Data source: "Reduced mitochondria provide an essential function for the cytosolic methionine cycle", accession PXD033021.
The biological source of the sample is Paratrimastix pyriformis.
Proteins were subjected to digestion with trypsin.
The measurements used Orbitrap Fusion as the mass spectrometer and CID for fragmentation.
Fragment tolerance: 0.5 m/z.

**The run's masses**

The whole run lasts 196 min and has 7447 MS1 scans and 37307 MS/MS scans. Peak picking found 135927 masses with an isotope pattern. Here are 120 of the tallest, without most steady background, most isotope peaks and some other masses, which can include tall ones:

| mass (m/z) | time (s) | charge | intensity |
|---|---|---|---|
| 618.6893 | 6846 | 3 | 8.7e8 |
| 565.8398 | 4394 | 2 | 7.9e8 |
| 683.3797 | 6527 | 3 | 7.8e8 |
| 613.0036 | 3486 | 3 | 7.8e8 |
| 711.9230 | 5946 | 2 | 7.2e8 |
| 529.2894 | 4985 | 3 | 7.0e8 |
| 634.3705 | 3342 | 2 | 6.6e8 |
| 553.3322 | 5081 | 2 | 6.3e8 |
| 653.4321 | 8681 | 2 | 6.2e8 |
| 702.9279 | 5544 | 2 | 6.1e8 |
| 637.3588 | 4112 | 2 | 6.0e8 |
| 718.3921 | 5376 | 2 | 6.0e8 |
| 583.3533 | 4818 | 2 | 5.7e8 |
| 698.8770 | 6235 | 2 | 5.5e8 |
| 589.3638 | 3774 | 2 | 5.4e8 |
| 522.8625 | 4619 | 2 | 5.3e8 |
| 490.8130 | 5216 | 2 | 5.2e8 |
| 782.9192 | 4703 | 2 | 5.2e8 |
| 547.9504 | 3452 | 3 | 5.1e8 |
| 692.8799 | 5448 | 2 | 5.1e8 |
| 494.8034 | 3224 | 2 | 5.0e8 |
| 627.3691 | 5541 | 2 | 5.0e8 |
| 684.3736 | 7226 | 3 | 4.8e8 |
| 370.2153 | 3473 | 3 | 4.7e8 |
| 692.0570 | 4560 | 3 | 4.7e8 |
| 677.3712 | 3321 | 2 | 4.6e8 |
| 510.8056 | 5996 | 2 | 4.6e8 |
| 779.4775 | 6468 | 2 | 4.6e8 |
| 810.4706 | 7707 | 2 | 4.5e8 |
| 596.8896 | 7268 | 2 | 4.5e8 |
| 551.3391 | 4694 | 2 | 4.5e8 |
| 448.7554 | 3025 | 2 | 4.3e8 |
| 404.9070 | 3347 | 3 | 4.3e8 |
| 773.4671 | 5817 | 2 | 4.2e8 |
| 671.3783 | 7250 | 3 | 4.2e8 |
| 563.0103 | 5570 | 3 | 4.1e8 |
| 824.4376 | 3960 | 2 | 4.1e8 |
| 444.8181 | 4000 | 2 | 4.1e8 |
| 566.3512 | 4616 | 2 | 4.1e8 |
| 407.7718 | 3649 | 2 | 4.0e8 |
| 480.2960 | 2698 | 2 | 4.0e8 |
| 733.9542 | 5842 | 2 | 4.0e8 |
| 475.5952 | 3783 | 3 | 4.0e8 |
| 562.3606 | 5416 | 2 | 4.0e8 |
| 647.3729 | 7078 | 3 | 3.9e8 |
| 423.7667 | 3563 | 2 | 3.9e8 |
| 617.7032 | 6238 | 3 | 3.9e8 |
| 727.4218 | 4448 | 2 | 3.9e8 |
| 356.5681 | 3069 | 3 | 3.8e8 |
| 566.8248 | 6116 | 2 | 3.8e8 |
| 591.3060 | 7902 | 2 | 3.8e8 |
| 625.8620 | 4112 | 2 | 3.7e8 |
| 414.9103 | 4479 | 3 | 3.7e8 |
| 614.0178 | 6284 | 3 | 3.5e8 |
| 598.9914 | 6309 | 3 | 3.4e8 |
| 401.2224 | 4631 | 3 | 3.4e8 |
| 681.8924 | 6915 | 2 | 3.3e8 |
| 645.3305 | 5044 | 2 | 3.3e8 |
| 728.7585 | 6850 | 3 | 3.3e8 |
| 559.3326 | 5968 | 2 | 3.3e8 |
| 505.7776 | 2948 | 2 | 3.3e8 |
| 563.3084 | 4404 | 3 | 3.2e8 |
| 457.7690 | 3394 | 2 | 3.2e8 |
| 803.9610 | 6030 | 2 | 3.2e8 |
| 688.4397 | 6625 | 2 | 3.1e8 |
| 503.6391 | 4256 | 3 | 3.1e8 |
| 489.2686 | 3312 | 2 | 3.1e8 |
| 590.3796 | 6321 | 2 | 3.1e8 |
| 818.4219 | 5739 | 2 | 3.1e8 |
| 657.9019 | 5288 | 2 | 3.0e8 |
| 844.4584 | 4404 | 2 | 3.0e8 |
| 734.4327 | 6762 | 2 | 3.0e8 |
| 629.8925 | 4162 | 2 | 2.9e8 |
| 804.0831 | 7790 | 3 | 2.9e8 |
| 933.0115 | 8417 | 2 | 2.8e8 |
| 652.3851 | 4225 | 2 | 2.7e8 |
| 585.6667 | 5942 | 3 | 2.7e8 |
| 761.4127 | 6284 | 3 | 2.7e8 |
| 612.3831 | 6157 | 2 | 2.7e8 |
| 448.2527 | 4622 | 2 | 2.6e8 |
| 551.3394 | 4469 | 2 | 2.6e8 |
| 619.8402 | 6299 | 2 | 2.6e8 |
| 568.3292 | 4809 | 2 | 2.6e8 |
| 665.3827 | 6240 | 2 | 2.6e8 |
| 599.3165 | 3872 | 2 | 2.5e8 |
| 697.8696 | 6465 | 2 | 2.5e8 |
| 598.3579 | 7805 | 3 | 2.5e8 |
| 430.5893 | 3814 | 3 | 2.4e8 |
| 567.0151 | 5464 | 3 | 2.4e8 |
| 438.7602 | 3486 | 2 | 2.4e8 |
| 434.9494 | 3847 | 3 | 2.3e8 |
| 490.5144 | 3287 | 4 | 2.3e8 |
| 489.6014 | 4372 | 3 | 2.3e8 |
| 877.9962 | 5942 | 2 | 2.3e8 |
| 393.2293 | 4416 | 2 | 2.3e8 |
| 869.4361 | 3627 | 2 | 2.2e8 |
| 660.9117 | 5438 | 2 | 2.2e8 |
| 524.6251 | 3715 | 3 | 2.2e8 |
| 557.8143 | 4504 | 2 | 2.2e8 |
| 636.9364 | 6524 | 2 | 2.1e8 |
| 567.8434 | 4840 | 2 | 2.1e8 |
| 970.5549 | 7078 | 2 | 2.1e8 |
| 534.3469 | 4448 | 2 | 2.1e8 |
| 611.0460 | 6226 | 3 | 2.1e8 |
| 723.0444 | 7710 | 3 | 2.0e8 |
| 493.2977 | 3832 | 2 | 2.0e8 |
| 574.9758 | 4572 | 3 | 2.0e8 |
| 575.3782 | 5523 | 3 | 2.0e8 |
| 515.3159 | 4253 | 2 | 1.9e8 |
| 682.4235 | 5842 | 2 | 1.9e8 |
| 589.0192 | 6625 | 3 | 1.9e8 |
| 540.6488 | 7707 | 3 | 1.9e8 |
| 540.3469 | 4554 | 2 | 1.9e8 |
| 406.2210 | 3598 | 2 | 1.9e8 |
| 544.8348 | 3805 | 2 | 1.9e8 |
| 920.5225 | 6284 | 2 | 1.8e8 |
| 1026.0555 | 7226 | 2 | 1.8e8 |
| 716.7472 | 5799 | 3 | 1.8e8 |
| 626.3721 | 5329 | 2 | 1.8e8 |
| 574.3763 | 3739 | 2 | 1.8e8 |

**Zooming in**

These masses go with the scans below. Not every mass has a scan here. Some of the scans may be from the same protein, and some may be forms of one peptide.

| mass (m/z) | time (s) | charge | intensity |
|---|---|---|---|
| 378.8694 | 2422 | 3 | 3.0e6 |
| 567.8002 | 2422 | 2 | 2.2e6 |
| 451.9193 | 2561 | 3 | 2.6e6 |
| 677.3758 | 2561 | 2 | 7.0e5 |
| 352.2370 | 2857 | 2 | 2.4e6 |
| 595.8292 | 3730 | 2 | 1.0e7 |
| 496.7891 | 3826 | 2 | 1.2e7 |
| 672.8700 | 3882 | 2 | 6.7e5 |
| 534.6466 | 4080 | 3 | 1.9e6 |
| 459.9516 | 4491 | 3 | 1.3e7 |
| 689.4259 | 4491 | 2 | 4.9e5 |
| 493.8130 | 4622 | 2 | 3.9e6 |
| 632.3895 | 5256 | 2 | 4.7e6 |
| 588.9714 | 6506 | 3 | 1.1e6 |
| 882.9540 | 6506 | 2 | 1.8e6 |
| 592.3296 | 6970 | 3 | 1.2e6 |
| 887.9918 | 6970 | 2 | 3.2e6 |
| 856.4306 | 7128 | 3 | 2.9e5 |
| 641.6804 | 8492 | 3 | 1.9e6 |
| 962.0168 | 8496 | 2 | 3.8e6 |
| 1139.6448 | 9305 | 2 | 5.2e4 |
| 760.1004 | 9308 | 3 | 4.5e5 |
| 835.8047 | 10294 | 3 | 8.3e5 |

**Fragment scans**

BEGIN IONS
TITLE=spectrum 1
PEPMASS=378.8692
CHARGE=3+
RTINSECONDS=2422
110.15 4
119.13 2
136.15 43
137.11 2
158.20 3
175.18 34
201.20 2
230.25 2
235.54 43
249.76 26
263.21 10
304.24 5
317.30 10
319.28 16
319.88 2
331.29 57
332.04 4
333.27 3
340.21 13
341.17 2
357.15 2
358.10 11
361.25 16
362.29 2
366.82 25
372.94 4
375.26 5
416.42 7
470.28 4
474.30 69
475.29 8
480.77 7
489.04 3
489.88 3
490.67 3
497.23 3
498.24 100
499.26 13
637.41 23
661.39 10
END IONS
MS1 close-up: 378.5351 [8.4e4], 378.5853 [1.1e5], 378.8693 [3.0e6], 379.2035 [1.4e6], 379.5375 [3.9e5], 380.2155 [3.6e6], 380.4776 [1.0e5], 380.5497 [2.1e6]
Peptide call: [+229.1629]-MHYVAER, 0.99
Fragment ions: 110.15 (H immonium), 136.15 (Y immonium), 158.20 (y1-NH3), 175.18 (y1), 249.76 (b2^2+), 304.24 (y2), 319.28 (y5^2+), 331.29 (b3^2+), 357.15 (y3-H2O), 361.25 (b1), 362.29 (b1 13C), 375.26 (y3), 416.42 (b5^2+), 470.28 (a2), 474.30 (y4), 475.29 (y4 13C), 480.77 (b6^2+), 498.24 (b2), 499.26 (b2 13C), 637.41 (y5), 661.39 (b3)

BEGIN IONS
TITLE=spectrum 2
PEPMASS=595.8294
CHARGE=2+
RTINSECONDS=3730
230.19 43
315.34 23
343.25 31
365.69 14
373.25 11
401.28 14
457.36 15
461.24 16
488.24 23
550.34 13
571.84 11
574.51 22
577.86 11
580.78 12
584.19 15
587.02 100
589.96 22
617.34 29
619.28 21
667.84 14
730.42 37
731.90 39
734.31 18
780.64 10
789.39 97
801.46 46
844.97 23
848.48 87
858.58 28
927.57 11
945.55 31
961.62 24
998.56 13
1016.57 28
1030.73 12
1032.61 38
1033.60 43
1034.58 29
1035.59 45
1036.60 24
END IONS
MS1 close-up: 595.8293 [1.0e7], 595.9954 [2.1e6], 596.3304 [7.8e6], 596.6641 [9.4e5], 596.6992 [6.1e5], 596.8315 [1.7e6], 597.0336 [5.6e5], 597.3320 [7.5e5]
Peptide call: [+229.1629]-INC[+57.0215]IAGSAR, 0.99
Fragment ions: 315.34 (a1), 343.25 (b1), 373.25 (y4-NH3), 457.36 (b2), 461.24 (y5), 587.02 (parent-H2O^2+), 617.34 (b3), 730.42 (b4), 734.31 (y7), 801.46 (b5), 848.48 (y8), 858.58 (b6), 927.57 (b7-H2O), 945.55 (b7), 998.56 (b8-H2O), 1016.57 (b8)

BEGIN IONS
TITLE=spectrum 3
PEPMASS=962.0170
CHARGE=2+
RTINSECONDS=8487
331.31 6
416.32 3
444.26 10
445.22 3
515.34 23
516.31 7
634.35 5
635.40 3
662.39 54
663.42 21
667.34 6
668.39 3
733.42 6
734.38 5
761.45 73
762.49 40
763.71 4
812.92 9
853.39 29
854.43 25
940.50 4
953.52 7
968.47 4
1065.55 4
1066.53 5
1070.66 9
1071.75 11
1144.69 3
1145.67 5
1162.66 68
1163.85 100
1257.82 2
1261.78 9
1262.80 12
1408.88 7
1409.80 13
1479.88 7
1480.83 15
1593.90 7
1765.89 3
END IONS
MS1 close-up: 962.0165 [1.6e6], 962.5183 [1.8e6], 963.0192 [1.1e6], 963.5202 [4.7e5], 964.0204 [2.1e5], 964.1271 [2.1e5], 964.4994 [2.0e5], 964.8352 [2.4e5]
Peptide call: [+229.1629]-TIAFVPPDGEFTLMR, 0.99
Fragment ions: 331.31 (b1), 416.32 (a2), 444.26 (b2), 445.22 (b2 13C), 515.34 (b3), 516.31 (b3 13C), 634.35 (a4), 662.39 (b4), 663.42 (b4 13C), 667.34 (y5), 668.39 (y5 13C), 733.42 (a5), 761.45 (b5), 762.49 (b5 13C), 853.39 (y7), 968.47 (y8), 1065.55 (y9), 1070.66 (b8), 1144.69 (y10-H2O), 1145.67 (y10-NH3), 1162.66 (y10), 1261.78 (y11), 1408.88 (y12), 1479.88 (y13)

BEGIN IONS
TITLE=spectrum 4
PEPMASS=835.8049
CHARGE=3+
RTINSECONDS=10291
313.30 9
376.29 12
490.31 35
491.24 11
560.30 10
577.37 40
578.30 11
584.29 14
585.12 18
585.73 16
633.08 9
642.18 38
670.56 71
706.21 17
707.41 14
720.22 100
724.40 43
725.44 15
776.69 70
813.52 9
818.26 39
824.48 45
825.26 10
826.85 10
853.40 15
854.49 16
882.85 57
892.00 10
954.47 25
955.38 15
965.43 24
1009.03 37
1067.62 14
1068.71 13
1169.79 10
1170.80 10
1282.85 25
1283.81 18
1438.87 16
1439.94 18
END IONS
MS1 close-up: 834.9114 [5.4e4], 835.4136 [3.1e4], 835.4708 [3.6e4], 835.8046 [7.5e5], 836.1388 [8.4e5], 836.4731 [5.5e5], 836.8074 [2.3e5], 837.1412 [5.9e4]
Peptide call: [+229.1629]-GAIIGN[+0.9840]GIGDAIGVITEFSNK[+229.1629], 0.95
Fragment ions: 376.29 (y1), 490.31 (y2), 491.24 (y2 13C), 560.30 (y3-NH3), 577.37 (y3), 578.30 (y3 13C), 584.29 (b4 or y8^2+), 585.12 (b11^2+), 633.08 (b12-H2O^2+), 642.18 (b12^2+), 670.56 (b13^2+), 720.22 (b14^2+), 724.40 (y4), 725.44 (y4 13C), 776.69 (b15^2+), 813.52 (b7), 818.26 (b16-H2O^2+), 826.85 (b16^2+), 853.40 (y5), 954.47 (y6), 955.38 (y6 13C), 965.43 (b18^2+ or b9-H2O), 1009.03 (b19^2+), 1067.62 (y7), 1282.85 (b12), 1283.81 (b12 13C), 1438.87 (b14)

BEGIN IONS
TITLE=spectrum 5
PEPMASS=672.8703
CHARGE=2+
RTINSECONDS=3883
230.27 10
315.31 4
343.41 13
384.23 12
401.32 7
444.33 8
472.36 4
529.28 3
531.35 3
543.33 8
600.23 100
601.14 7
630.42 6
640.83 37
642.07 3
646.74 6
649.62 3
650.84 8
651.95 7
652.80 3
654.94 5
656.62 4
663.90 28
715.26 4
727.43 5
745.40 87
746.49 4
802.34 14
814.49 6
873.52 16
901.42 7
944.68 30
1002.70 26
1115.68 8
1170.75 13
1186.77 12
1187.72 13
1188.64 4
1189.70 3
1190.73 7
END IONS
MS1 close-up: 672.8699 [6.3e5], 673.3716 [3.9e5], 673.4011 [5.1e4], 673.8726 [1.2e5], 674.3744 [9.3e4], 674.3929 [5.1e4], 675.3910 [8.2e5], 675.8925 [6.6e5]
Peptide call: [+229.1629]-LTVSDGAAPER, 0.99
Fragment ions: 315.31 (a1), 343.41 (b1), 384.23 (y3-NH3), 401.32 (y3), 444.33 (b2), 472.36 (y4), 543.33 (y5 or b3), 600.23 (y6), 601.14 (y6 13C), 630.42 (b4), 663.90 (parent-H2O^2+), 715.26 (y7), 727.43 (b5-H2O), 745.40 (b5), 746.49 (b5 13C), 802.34 (y8 or b6), 873.52 (b7), 901.42 (y9), 944.68 (b8), 1002.70 (y10), 1170.75 (b10)

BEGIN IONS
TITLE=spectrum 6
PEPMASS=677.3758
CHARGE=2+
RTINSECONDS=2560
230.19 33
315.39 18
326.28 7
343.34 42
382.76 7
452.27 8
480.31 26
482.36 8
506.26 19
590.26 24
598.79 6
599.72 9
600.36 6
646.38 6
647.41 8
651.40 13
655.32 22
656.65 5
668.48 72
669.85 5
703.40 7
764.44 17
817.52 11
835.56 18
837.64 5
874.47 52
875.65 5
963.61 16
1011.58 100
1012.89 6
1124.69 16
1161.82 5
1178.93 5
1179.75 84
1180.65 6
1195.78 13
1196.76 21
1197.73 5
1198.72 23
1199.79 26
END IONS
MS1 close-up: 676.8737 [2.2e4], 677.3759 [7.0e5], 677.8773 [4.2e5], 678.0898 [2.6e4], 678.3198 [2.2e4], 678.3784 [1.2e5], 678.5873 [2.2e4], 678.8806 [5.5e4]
Peptide call: [+229.1629]-LHGNLAQTDR, 0.99
Fragment ions: 315.39 (a1), 343.34 (b1), 382.76 (b5^2+), 452.27 (a2), 480.31 (b2), 482.36 (b7^2+), 506.26 (y9^2+), 590.26 (y5), 651.40 (b4), 668.48 (parent-H2O^2+), 703.40 (y6), 764.44 (b5), 817.52 (y7 or b6-H2O), 835.56 (b6), 874.47 (y8), 875.65 (y8 13C), 963.61 (b7), 1011.58 (y9), 1179.75 (b9), 1180.65 (b9 13C)

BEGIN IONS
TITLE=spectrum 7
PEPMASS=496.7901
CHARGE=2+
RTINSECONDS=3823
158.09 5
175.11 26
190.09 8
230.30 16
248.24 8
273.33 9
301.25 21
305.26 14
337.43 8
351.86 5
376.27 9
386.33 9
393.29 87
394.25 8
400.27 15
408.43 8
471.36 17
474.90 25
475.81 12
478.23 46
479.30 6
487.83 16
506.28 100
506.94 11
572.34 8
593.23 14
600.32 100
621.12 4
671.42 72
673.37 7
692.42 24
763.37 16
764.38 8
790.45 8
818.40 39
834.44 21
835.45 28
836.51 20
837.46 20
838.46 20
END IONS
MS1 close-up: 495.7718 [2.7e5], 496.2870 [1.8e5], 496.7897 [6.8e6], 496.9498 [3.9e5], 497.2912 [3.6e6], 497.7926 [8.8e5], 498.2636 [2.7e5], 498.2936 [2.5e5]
Peptide call: [+229.1629]-AVAEAFR, 0.99
Fragment ions: 158.09 (y1-NH3), 175.11 (y1), 273.33 (a1), 301.25 (b1), 305.26 (y2-NH3), 376.27 (y3-NH3), 393.29 (y3), 394.25 (y3 13C), 400.27 (b2), 471.36 (b3), 487.83 (parent-H2O^2+), 572.34 (a4), 593.23 (y5), 600.32 (b4), 671.42 (b5), 692.42 (y6), 790.45 (a6), 818.40 (b6)

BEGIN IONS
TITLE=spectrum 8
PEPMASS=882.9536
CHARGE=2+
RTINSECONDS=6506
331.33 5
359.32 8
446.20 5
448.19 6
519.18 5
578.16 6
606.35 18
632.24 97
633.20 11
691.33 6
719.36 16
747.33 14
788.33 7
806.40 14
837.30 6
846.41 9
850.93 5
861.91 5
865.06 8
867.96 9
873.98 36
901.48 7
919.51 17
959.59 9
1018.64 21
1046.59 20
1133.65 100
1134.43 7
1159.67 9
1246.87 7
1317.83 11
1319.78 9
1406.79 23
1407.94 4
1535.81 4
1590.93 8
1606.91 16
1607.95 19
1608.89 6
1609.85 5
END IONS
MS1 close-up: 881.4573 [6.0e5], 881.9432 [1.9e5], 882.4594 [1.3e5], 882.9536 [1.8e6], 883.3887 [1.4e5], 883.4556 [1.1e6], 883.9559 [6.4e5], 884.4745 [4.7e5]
Peptide call: [+229.1629]-ESC[+57.0215]ISLVDLAGSER, 0.99
Fragment ions: 331.33 (a1), 359.32 (b1), 446.20 (b2), 448.19 (y4), 519.18 (y5), 606.35 (b3), 632.24 (y6), 633.20 (y6 13C), 691.33 (a4), 719.36 (b4), 747.33 (y7), 788.33 (b5-H2O), 806.40 (b5), 846.41 (y8), 873.98 (parent-H2O^2+), 901.48 (b6-H2O), 919.51 (b6), 959.59 (y9), 1018.64 (b7), 1046.59 (y10), 1133.65 (b8), 1159.67 (y11), 1246.87 (b9), 1317.83 (b10), 1319.78 (y12), 1406.79 (y13), 1407.94 (y13 13C), 1590.93 (b13)

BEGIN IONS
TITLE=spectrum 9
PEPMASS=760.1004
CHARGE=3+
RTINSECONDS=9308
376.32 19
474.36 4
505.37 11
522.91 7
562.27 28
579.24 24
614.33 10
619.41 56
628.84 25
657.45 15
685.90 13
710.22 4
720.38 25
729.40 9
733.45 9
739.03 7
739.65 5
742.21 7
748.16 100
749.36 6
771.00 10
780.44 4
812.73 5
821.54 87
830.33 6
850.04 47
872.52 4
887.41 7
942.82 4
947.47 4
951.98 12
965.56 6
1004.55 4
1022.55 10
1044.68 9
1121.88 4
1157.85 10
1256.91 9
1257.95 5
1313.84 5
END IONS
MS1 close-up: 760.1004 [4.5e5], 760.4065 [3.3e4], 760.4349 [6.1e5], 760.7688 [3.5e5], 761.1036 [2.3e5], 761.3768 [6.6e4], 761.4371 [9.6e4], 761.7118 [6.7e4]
Peptide call: [+229.1629]-LTLGFPWIVGGSTTGGEK[+229.1629], 0.99
Fragment ions: 376.32 (y1), 505.37 (y2), 522.91 (b7^2+), 562.27 (y3), 614.33 (b4), 619.41 (y4), 628.84 (b9^2+), 657.45 (b10^2+), 685.90 (b11^2+), 720.38 (y5), 729.40 (b12^2+), 733.45 (a5), 771.00 (b13-H2O^2+), 780.44 (b13^2+), 821.54 (y6), 850.04 (b15-H2O^2+), 887.41 (b16^2+), 947.47 (y8-H2O), 951.98 (b17^2+), 965.56 (y8), 1004.55 (y9-H2O), 1022.55 (y9), 1044.68 (b7), 1157.85 (b8), 1256.91 (b9), 1257.95 (b9 13C), 1313.84 (b10)

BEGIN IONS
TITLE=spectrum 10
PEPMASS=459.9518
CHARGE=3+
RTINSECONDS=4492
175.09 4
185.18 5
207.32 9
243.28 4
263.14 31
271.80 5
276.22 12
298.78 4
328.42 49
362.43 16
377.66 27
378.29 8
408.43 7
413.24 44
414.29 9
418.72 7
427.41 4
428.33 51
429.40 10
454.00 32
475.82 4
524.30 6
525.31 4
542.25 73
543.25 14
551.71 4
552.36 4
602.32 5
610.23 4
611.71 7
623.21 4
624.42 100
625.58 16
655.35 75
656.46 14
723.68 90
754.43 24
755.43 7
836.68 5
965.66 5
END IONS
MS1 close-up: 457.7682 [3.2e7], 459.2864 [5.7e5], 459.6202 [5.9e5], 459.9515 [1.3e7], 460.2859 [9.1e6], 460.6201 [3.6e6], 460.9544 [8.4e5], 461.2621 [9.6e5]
Peptide call: [+229.1629]-VVPVVIEHTR, 0.99
Fragment ions: 175.09 (y1), 207.32 (y3^2+), 271.80 (y4^2+), 276.22 (y2), 328.42 (y5^2+), 362.43 (b5^2+), 377.66 (y6^2+), 413.24 (y3), 414.29 (y3 13C), 427.41 (y7^2+), 428.33 (b2), 429.40 (b2 13C), 454.00 (parent-H2O^3+), 475.82 (y8^2+), 524.30 (y4-H2O), 542.25 (y4), 543.25 (y4 13C), 602.32 (b9^2+), 624.42 (b4), 625.58 (b4 13C), 655.35 (y5), 656.46 (y5 13C), 754.43 (y6), 755.43 (y6 13C), 836.68 (b6), 965.66 (b7)

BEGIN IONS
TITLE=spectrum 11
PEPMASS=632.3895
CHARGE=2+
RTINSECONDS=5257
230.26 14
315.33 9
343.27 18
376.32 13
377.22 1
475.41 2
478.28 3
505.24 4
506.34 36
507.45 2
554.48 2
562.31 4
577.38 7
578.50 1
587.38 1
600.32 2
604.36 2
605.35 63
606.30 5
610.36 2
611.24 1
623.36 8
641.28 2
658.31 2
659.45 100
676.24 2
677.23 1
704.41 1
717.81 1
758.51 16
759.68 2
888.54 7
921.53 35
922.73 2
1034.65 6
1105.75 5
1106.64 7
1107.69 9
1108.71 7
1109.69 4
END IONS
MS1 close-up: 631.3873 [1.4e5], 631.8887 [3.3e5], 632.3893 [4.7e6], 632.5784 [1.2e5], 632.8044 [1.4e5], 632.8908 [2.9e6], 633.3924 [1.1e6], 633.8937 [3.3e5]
Peptide call: [+229.1629]-IYVPGEK[+229.1629], 0.99
Fragment ions: 315.33 (a1), 343.27 (b1), 376.32 (y1), 377.22 (y1 13C), 478.28 (a2), 505.24 (y2), 506.34 (b2), 507.45 (b2 13C), 562.31 (y3), 577.38 (a3), 587.38 (b3-H2O), 605.35 (b3), 606.30 (b3 13C), 623.36 (parent-H2O^2+), 659.45 (y4), 758.51 (y5), 759.68 (y5 13C), 888.54 (b6), 921.53 (y6), 922.73 (y6 13C)

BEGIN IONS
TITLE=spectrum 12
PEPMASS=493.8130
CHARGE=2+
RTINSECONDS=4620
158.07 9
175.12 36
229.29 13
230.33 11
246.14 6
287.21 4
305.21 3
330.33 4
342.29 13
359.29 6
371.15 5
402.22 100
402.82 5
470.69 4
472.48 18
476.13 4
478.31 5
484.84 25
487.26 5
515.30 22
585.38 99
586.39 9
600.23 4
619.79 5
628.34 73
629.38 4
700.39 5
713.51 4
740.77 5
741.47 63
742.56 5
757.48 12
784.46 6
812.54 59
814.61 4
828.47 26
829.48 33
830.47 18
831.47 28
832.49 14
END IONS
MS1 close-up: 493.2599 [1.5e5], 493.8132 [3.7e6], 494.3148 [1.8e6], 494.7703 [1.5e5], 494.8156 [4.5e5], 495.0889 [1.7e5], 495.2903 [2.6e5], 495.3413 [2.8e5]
Peptide call: [+229.1629]-GDIILAR, 0.98
Fragment ions: 158.07 (y1-NH3), 175.12 (y1), 246.14 (y2), 287.21 (b1), 359.29 (y3), 402.22 (b2), 472.48 (y4), 484.84 (parent-H2O^2+), 487.26 (a3), 515.30 (b3), 585.38 (y5), 586.39 (y5 13C), 628.34 (b4), 629.38 (b4 13C), 700.39 (y6), 713.51 (a5), 741.47 (b5), 742.56 (b5 13C), 784.46 (a6), 812.54 (b6)

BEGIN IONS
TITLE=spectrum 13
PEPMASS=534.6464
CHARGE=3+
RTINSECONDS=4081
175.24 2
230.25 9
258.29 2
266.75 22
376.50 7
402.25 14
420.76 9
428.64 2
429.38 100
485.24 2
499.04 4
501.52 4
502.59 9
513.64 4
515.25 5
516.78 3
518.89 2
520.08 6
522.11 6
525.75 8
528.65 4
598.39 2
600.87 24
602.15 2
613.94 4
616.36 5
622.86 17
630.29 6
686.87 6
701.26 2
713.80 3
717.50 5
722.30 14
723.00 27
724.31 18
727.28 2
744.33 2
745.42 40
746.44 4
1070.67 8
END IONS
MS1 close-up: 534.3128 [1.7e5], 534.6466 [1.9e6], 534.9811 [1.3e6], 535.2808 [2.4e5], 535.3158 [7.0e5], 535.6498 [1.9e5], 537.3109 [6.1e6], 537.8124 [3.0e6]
Peptide call: [+229.1629]-GDLTEPIDRK[+229.1629], 0.99
Fragment ions: 266.75 (y2^2+), 402.25 (b2), 420.76 (y5-NH3^2+ or y5-H2O^2+), 429.38 (y5^2+), 515.25 (b3), 598.39 (b4-H2O), 600.87 (y8^2+), 613.94 (b9^2+), 616.36 (b4), 745.42 (b5), 746.44 (b5 13C)

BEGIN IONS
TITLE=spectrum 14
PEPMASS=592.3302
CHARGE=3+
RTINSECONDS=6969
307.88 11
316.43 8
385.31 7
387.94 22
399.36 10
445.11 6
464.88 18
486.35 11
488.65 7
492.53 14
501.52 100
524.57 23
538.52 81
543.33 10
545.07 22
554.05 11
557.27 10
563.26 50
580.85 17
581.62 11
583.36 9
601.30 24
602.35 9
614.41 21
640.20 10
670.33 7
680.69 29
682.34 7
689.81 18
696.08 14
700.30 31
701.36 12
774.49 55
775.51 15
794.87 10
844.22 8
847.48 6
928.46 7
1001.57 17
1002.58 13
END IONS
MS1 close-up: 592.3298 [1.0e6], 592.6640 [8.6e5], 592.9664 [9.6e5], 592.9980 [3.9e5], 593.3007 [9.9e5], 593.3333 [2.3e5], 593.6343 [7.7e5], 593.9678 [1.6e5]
Peptide call: [+229.1629]-VTIAC[+57.0215]PGFVDTPIR, 0.99
Fragment ions: 307.88 (b4^2+), 385.31 (y3), 464.88 (b7^2+), 486.35 (y4), 501.52 (y9^2+), 538.52 (b8^2+), 543.33 (b3), 583.36 (y5-H2O), 601.30 (y5), 602.35 (y5 13C), 614.41 (b4), 682.34 (y6-H2O), 696.08 (b11^2+), 700.30 (y6), 701.36 (y6 13C), 774.49 (b5), 775.51 (b5 13C), 847.48 (y7), 928.46 (b7), 1001.57 (y9), 1002.58 (y9 13C)

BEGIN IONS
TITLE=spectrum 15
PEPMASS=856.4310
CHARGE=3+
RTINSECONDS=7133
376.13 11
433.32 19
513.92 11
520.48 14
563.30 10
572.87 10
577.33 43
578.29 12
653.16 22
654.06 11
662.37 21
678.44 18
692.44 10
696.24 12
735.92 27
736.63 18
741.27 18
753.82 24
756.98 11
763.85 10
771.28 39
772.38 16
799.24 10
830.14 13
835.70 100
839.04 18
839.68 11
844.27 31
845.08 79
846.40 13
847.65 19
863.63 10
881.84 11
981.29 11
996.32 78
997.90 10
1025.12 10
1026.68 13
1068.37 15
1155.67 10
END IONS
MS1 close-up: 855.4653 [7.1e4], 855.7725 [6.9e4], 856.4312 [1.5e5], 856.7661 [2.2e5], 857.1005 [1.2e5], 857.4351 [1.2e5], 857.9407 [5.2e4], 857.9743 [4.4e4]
Peptide call: [+229.1629]-AWQGYNC[+57.0215]TLFAYGQTGSGK[+229.1629], 0.90
Fragment ions: 376.13 (y1), 433.32 (y2), 513.92 (y8^2+), 520.48 (y3), 577.33 (y4), 578.29 (y4 13C), 662.37 (b9^2+), 678.44 (y5), 735.92 (b10^2+), 771.28 (b11^2+), 835.70 (b5), 844.27 (b12-H2O^2+), 863.63 (y7), 881.84 (b13^2+), 996.32 (b15^2+), 1026.68 (y8), 1068.37 (b17^2+)

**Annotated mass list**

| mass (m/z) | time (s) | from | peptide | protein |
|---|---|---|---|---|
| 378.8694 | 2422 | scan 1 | [+229.1629]-MHYVAER | AP-2 complex subunit mu (A0ABQ8ULR8) |
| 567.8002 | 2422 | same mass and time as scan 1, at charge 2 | [+229.1629]-MHYVAER | AP-2 complex subunit mu (A0ABQ8ULR8) |
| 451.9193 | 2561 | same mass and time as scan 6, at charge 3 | [+229.1629]-LHGNLAQTDR | ATP-dependent RNA helicase (A0ABQ8UGN2) |
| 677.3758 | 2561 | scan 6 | [+229.1629]-LHGNLAQTDR | ATP-dependent RNA helicase (A0ABQ8UGN2) |
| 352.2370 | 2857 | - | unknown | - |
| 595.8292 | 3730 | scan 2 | [+229.1629]-INC[+57.0215]IAGSAR | AP-2 complex subunit mu (A0ABQ8ULR8) |
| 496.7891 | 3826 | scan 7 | [+229.1629]-AVAEAFR | AP-2 complex subunit mu (A0ABQ8ULR8) |
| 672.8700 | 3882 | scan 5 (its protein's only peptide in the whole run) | [+229.1629]-LTVSDGAAPER | REJ domain (A0ABQ8UDE2) (rests on one peptide) |
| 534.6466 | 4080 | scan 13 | [+229.1629]-GDLTEPIDRK[+229.1629] | Short chain dehydrogenase (A0ABQ8UXV2) |
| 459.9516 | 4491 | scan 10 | [+229.1629]-VVPVVIEHTR | AP-2 complex subunit mu (A0ABQ8ULR8) |
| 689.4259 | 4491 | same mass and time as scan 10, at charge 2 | [+229.1629]-VVPVVIEHTR | AP-2 complex subunit mu (A0ABQ8ULR8) |
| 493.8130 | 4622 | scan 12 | [+229.1629]-GDIILAR | AP-2 complex subunit mu (A0ABQ8ULR8) |
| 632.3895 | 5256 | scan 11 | [+229.1629]-IYVPGEK[+229.1629] | Malate dehydrogenase (A0ABQ8UWY7) |
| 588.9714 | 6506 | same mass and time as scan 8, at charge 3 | [+229.1629]-ESC[+57.0215]ISLVDLAGSER | Kinesin-related protein 1 (A0ABQ8UPZ6) |
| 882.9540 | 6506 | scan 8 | [+229.1629]-ESC[+57.0215]ISLVDLAGSER | Kinesin-related protein 1 (A0ABQ8UPZ6) |
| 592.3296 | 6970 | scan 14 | [+229.1629]-VTIAC[+57.0215]PGFVDTPIR | Short chain dehydrogenase (A0ABQ8UXV2) |
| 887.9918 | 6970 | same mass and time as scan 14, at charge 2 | [+229.1629]-VTIAC[+57.0215]PGFVDTPIR | Short chain dehydrogenase (A0ABQ8UXV2) |
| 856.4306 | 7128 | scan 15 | [+229.1629]-AWQGYNC[+57.0215]TLFAYGQTGSGK[+229.1629] | Kinesin-related protein 1 (A0ABQ8UPZ6) |
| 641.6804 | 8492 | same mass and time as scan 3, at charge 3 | [+229.1629]-TIAFVPPDGEFTLMR | AP-2 complex subunit mu (A0ABQ8ULR8) |
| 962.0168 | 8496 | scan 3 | [+229.1629]-TIAFVPPDGEFTLMR | AP-2 complex subunit mu (A0ABQ8ULR8) |
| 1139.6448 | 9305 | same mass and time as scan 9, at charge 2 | [+229.1629]-LTLGFPWIVGGSTTGGEK[+229.1629] | ATP-dependent RNA helicase (A0ABQ8UGN2) |
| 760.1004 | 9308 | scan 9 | [+229.1629]-LTLGFPWIVGGSTTGGEK[+229.1629] | ATP-dependent RNA helicase (A0ABQ8UGN2) |
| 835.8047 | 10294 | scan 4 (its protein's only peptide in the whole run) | [+229.1629]-GAIIGN[+0.9840]GIGDAIGVITEFSNK[+229.1629] | ADPribosylglycohydrolase superfamily protein (A0ABQ8UP89) (rests on one peptide) |

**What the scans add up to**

- Scans 1, 2, 3, 7, 10 and 12: 6 peptides of AP-2 complex subunit mu (PAPYR_3855, A0ABQ8ULR8). These scans cover residues 12-18, 27-33, 255-269, 283-292, 329-337 and 407-413 of its 499 residues.
- Scans 6 and 9: 2 peptides of ATP-dependent RNA helicase (PAPYR_5797, A0ABQ8UGN2). These scans cover residues 371-388 and 659-668 of its 928 residues.
- Scans 8 and 15: 2 peptides of Kinesin-related protein 1 (PAPYR_4179, A0ABQ8UPZ6). These scans cover residues 80-98 and 254-267 of its 584 residues.
- Scans 13 and 14: 2 peptides of Short chain dehydrogenase (PAPYR_1400, A0ABQ8UXV2). These scans cover residues 93-102 and 213-226 of its 308 residues.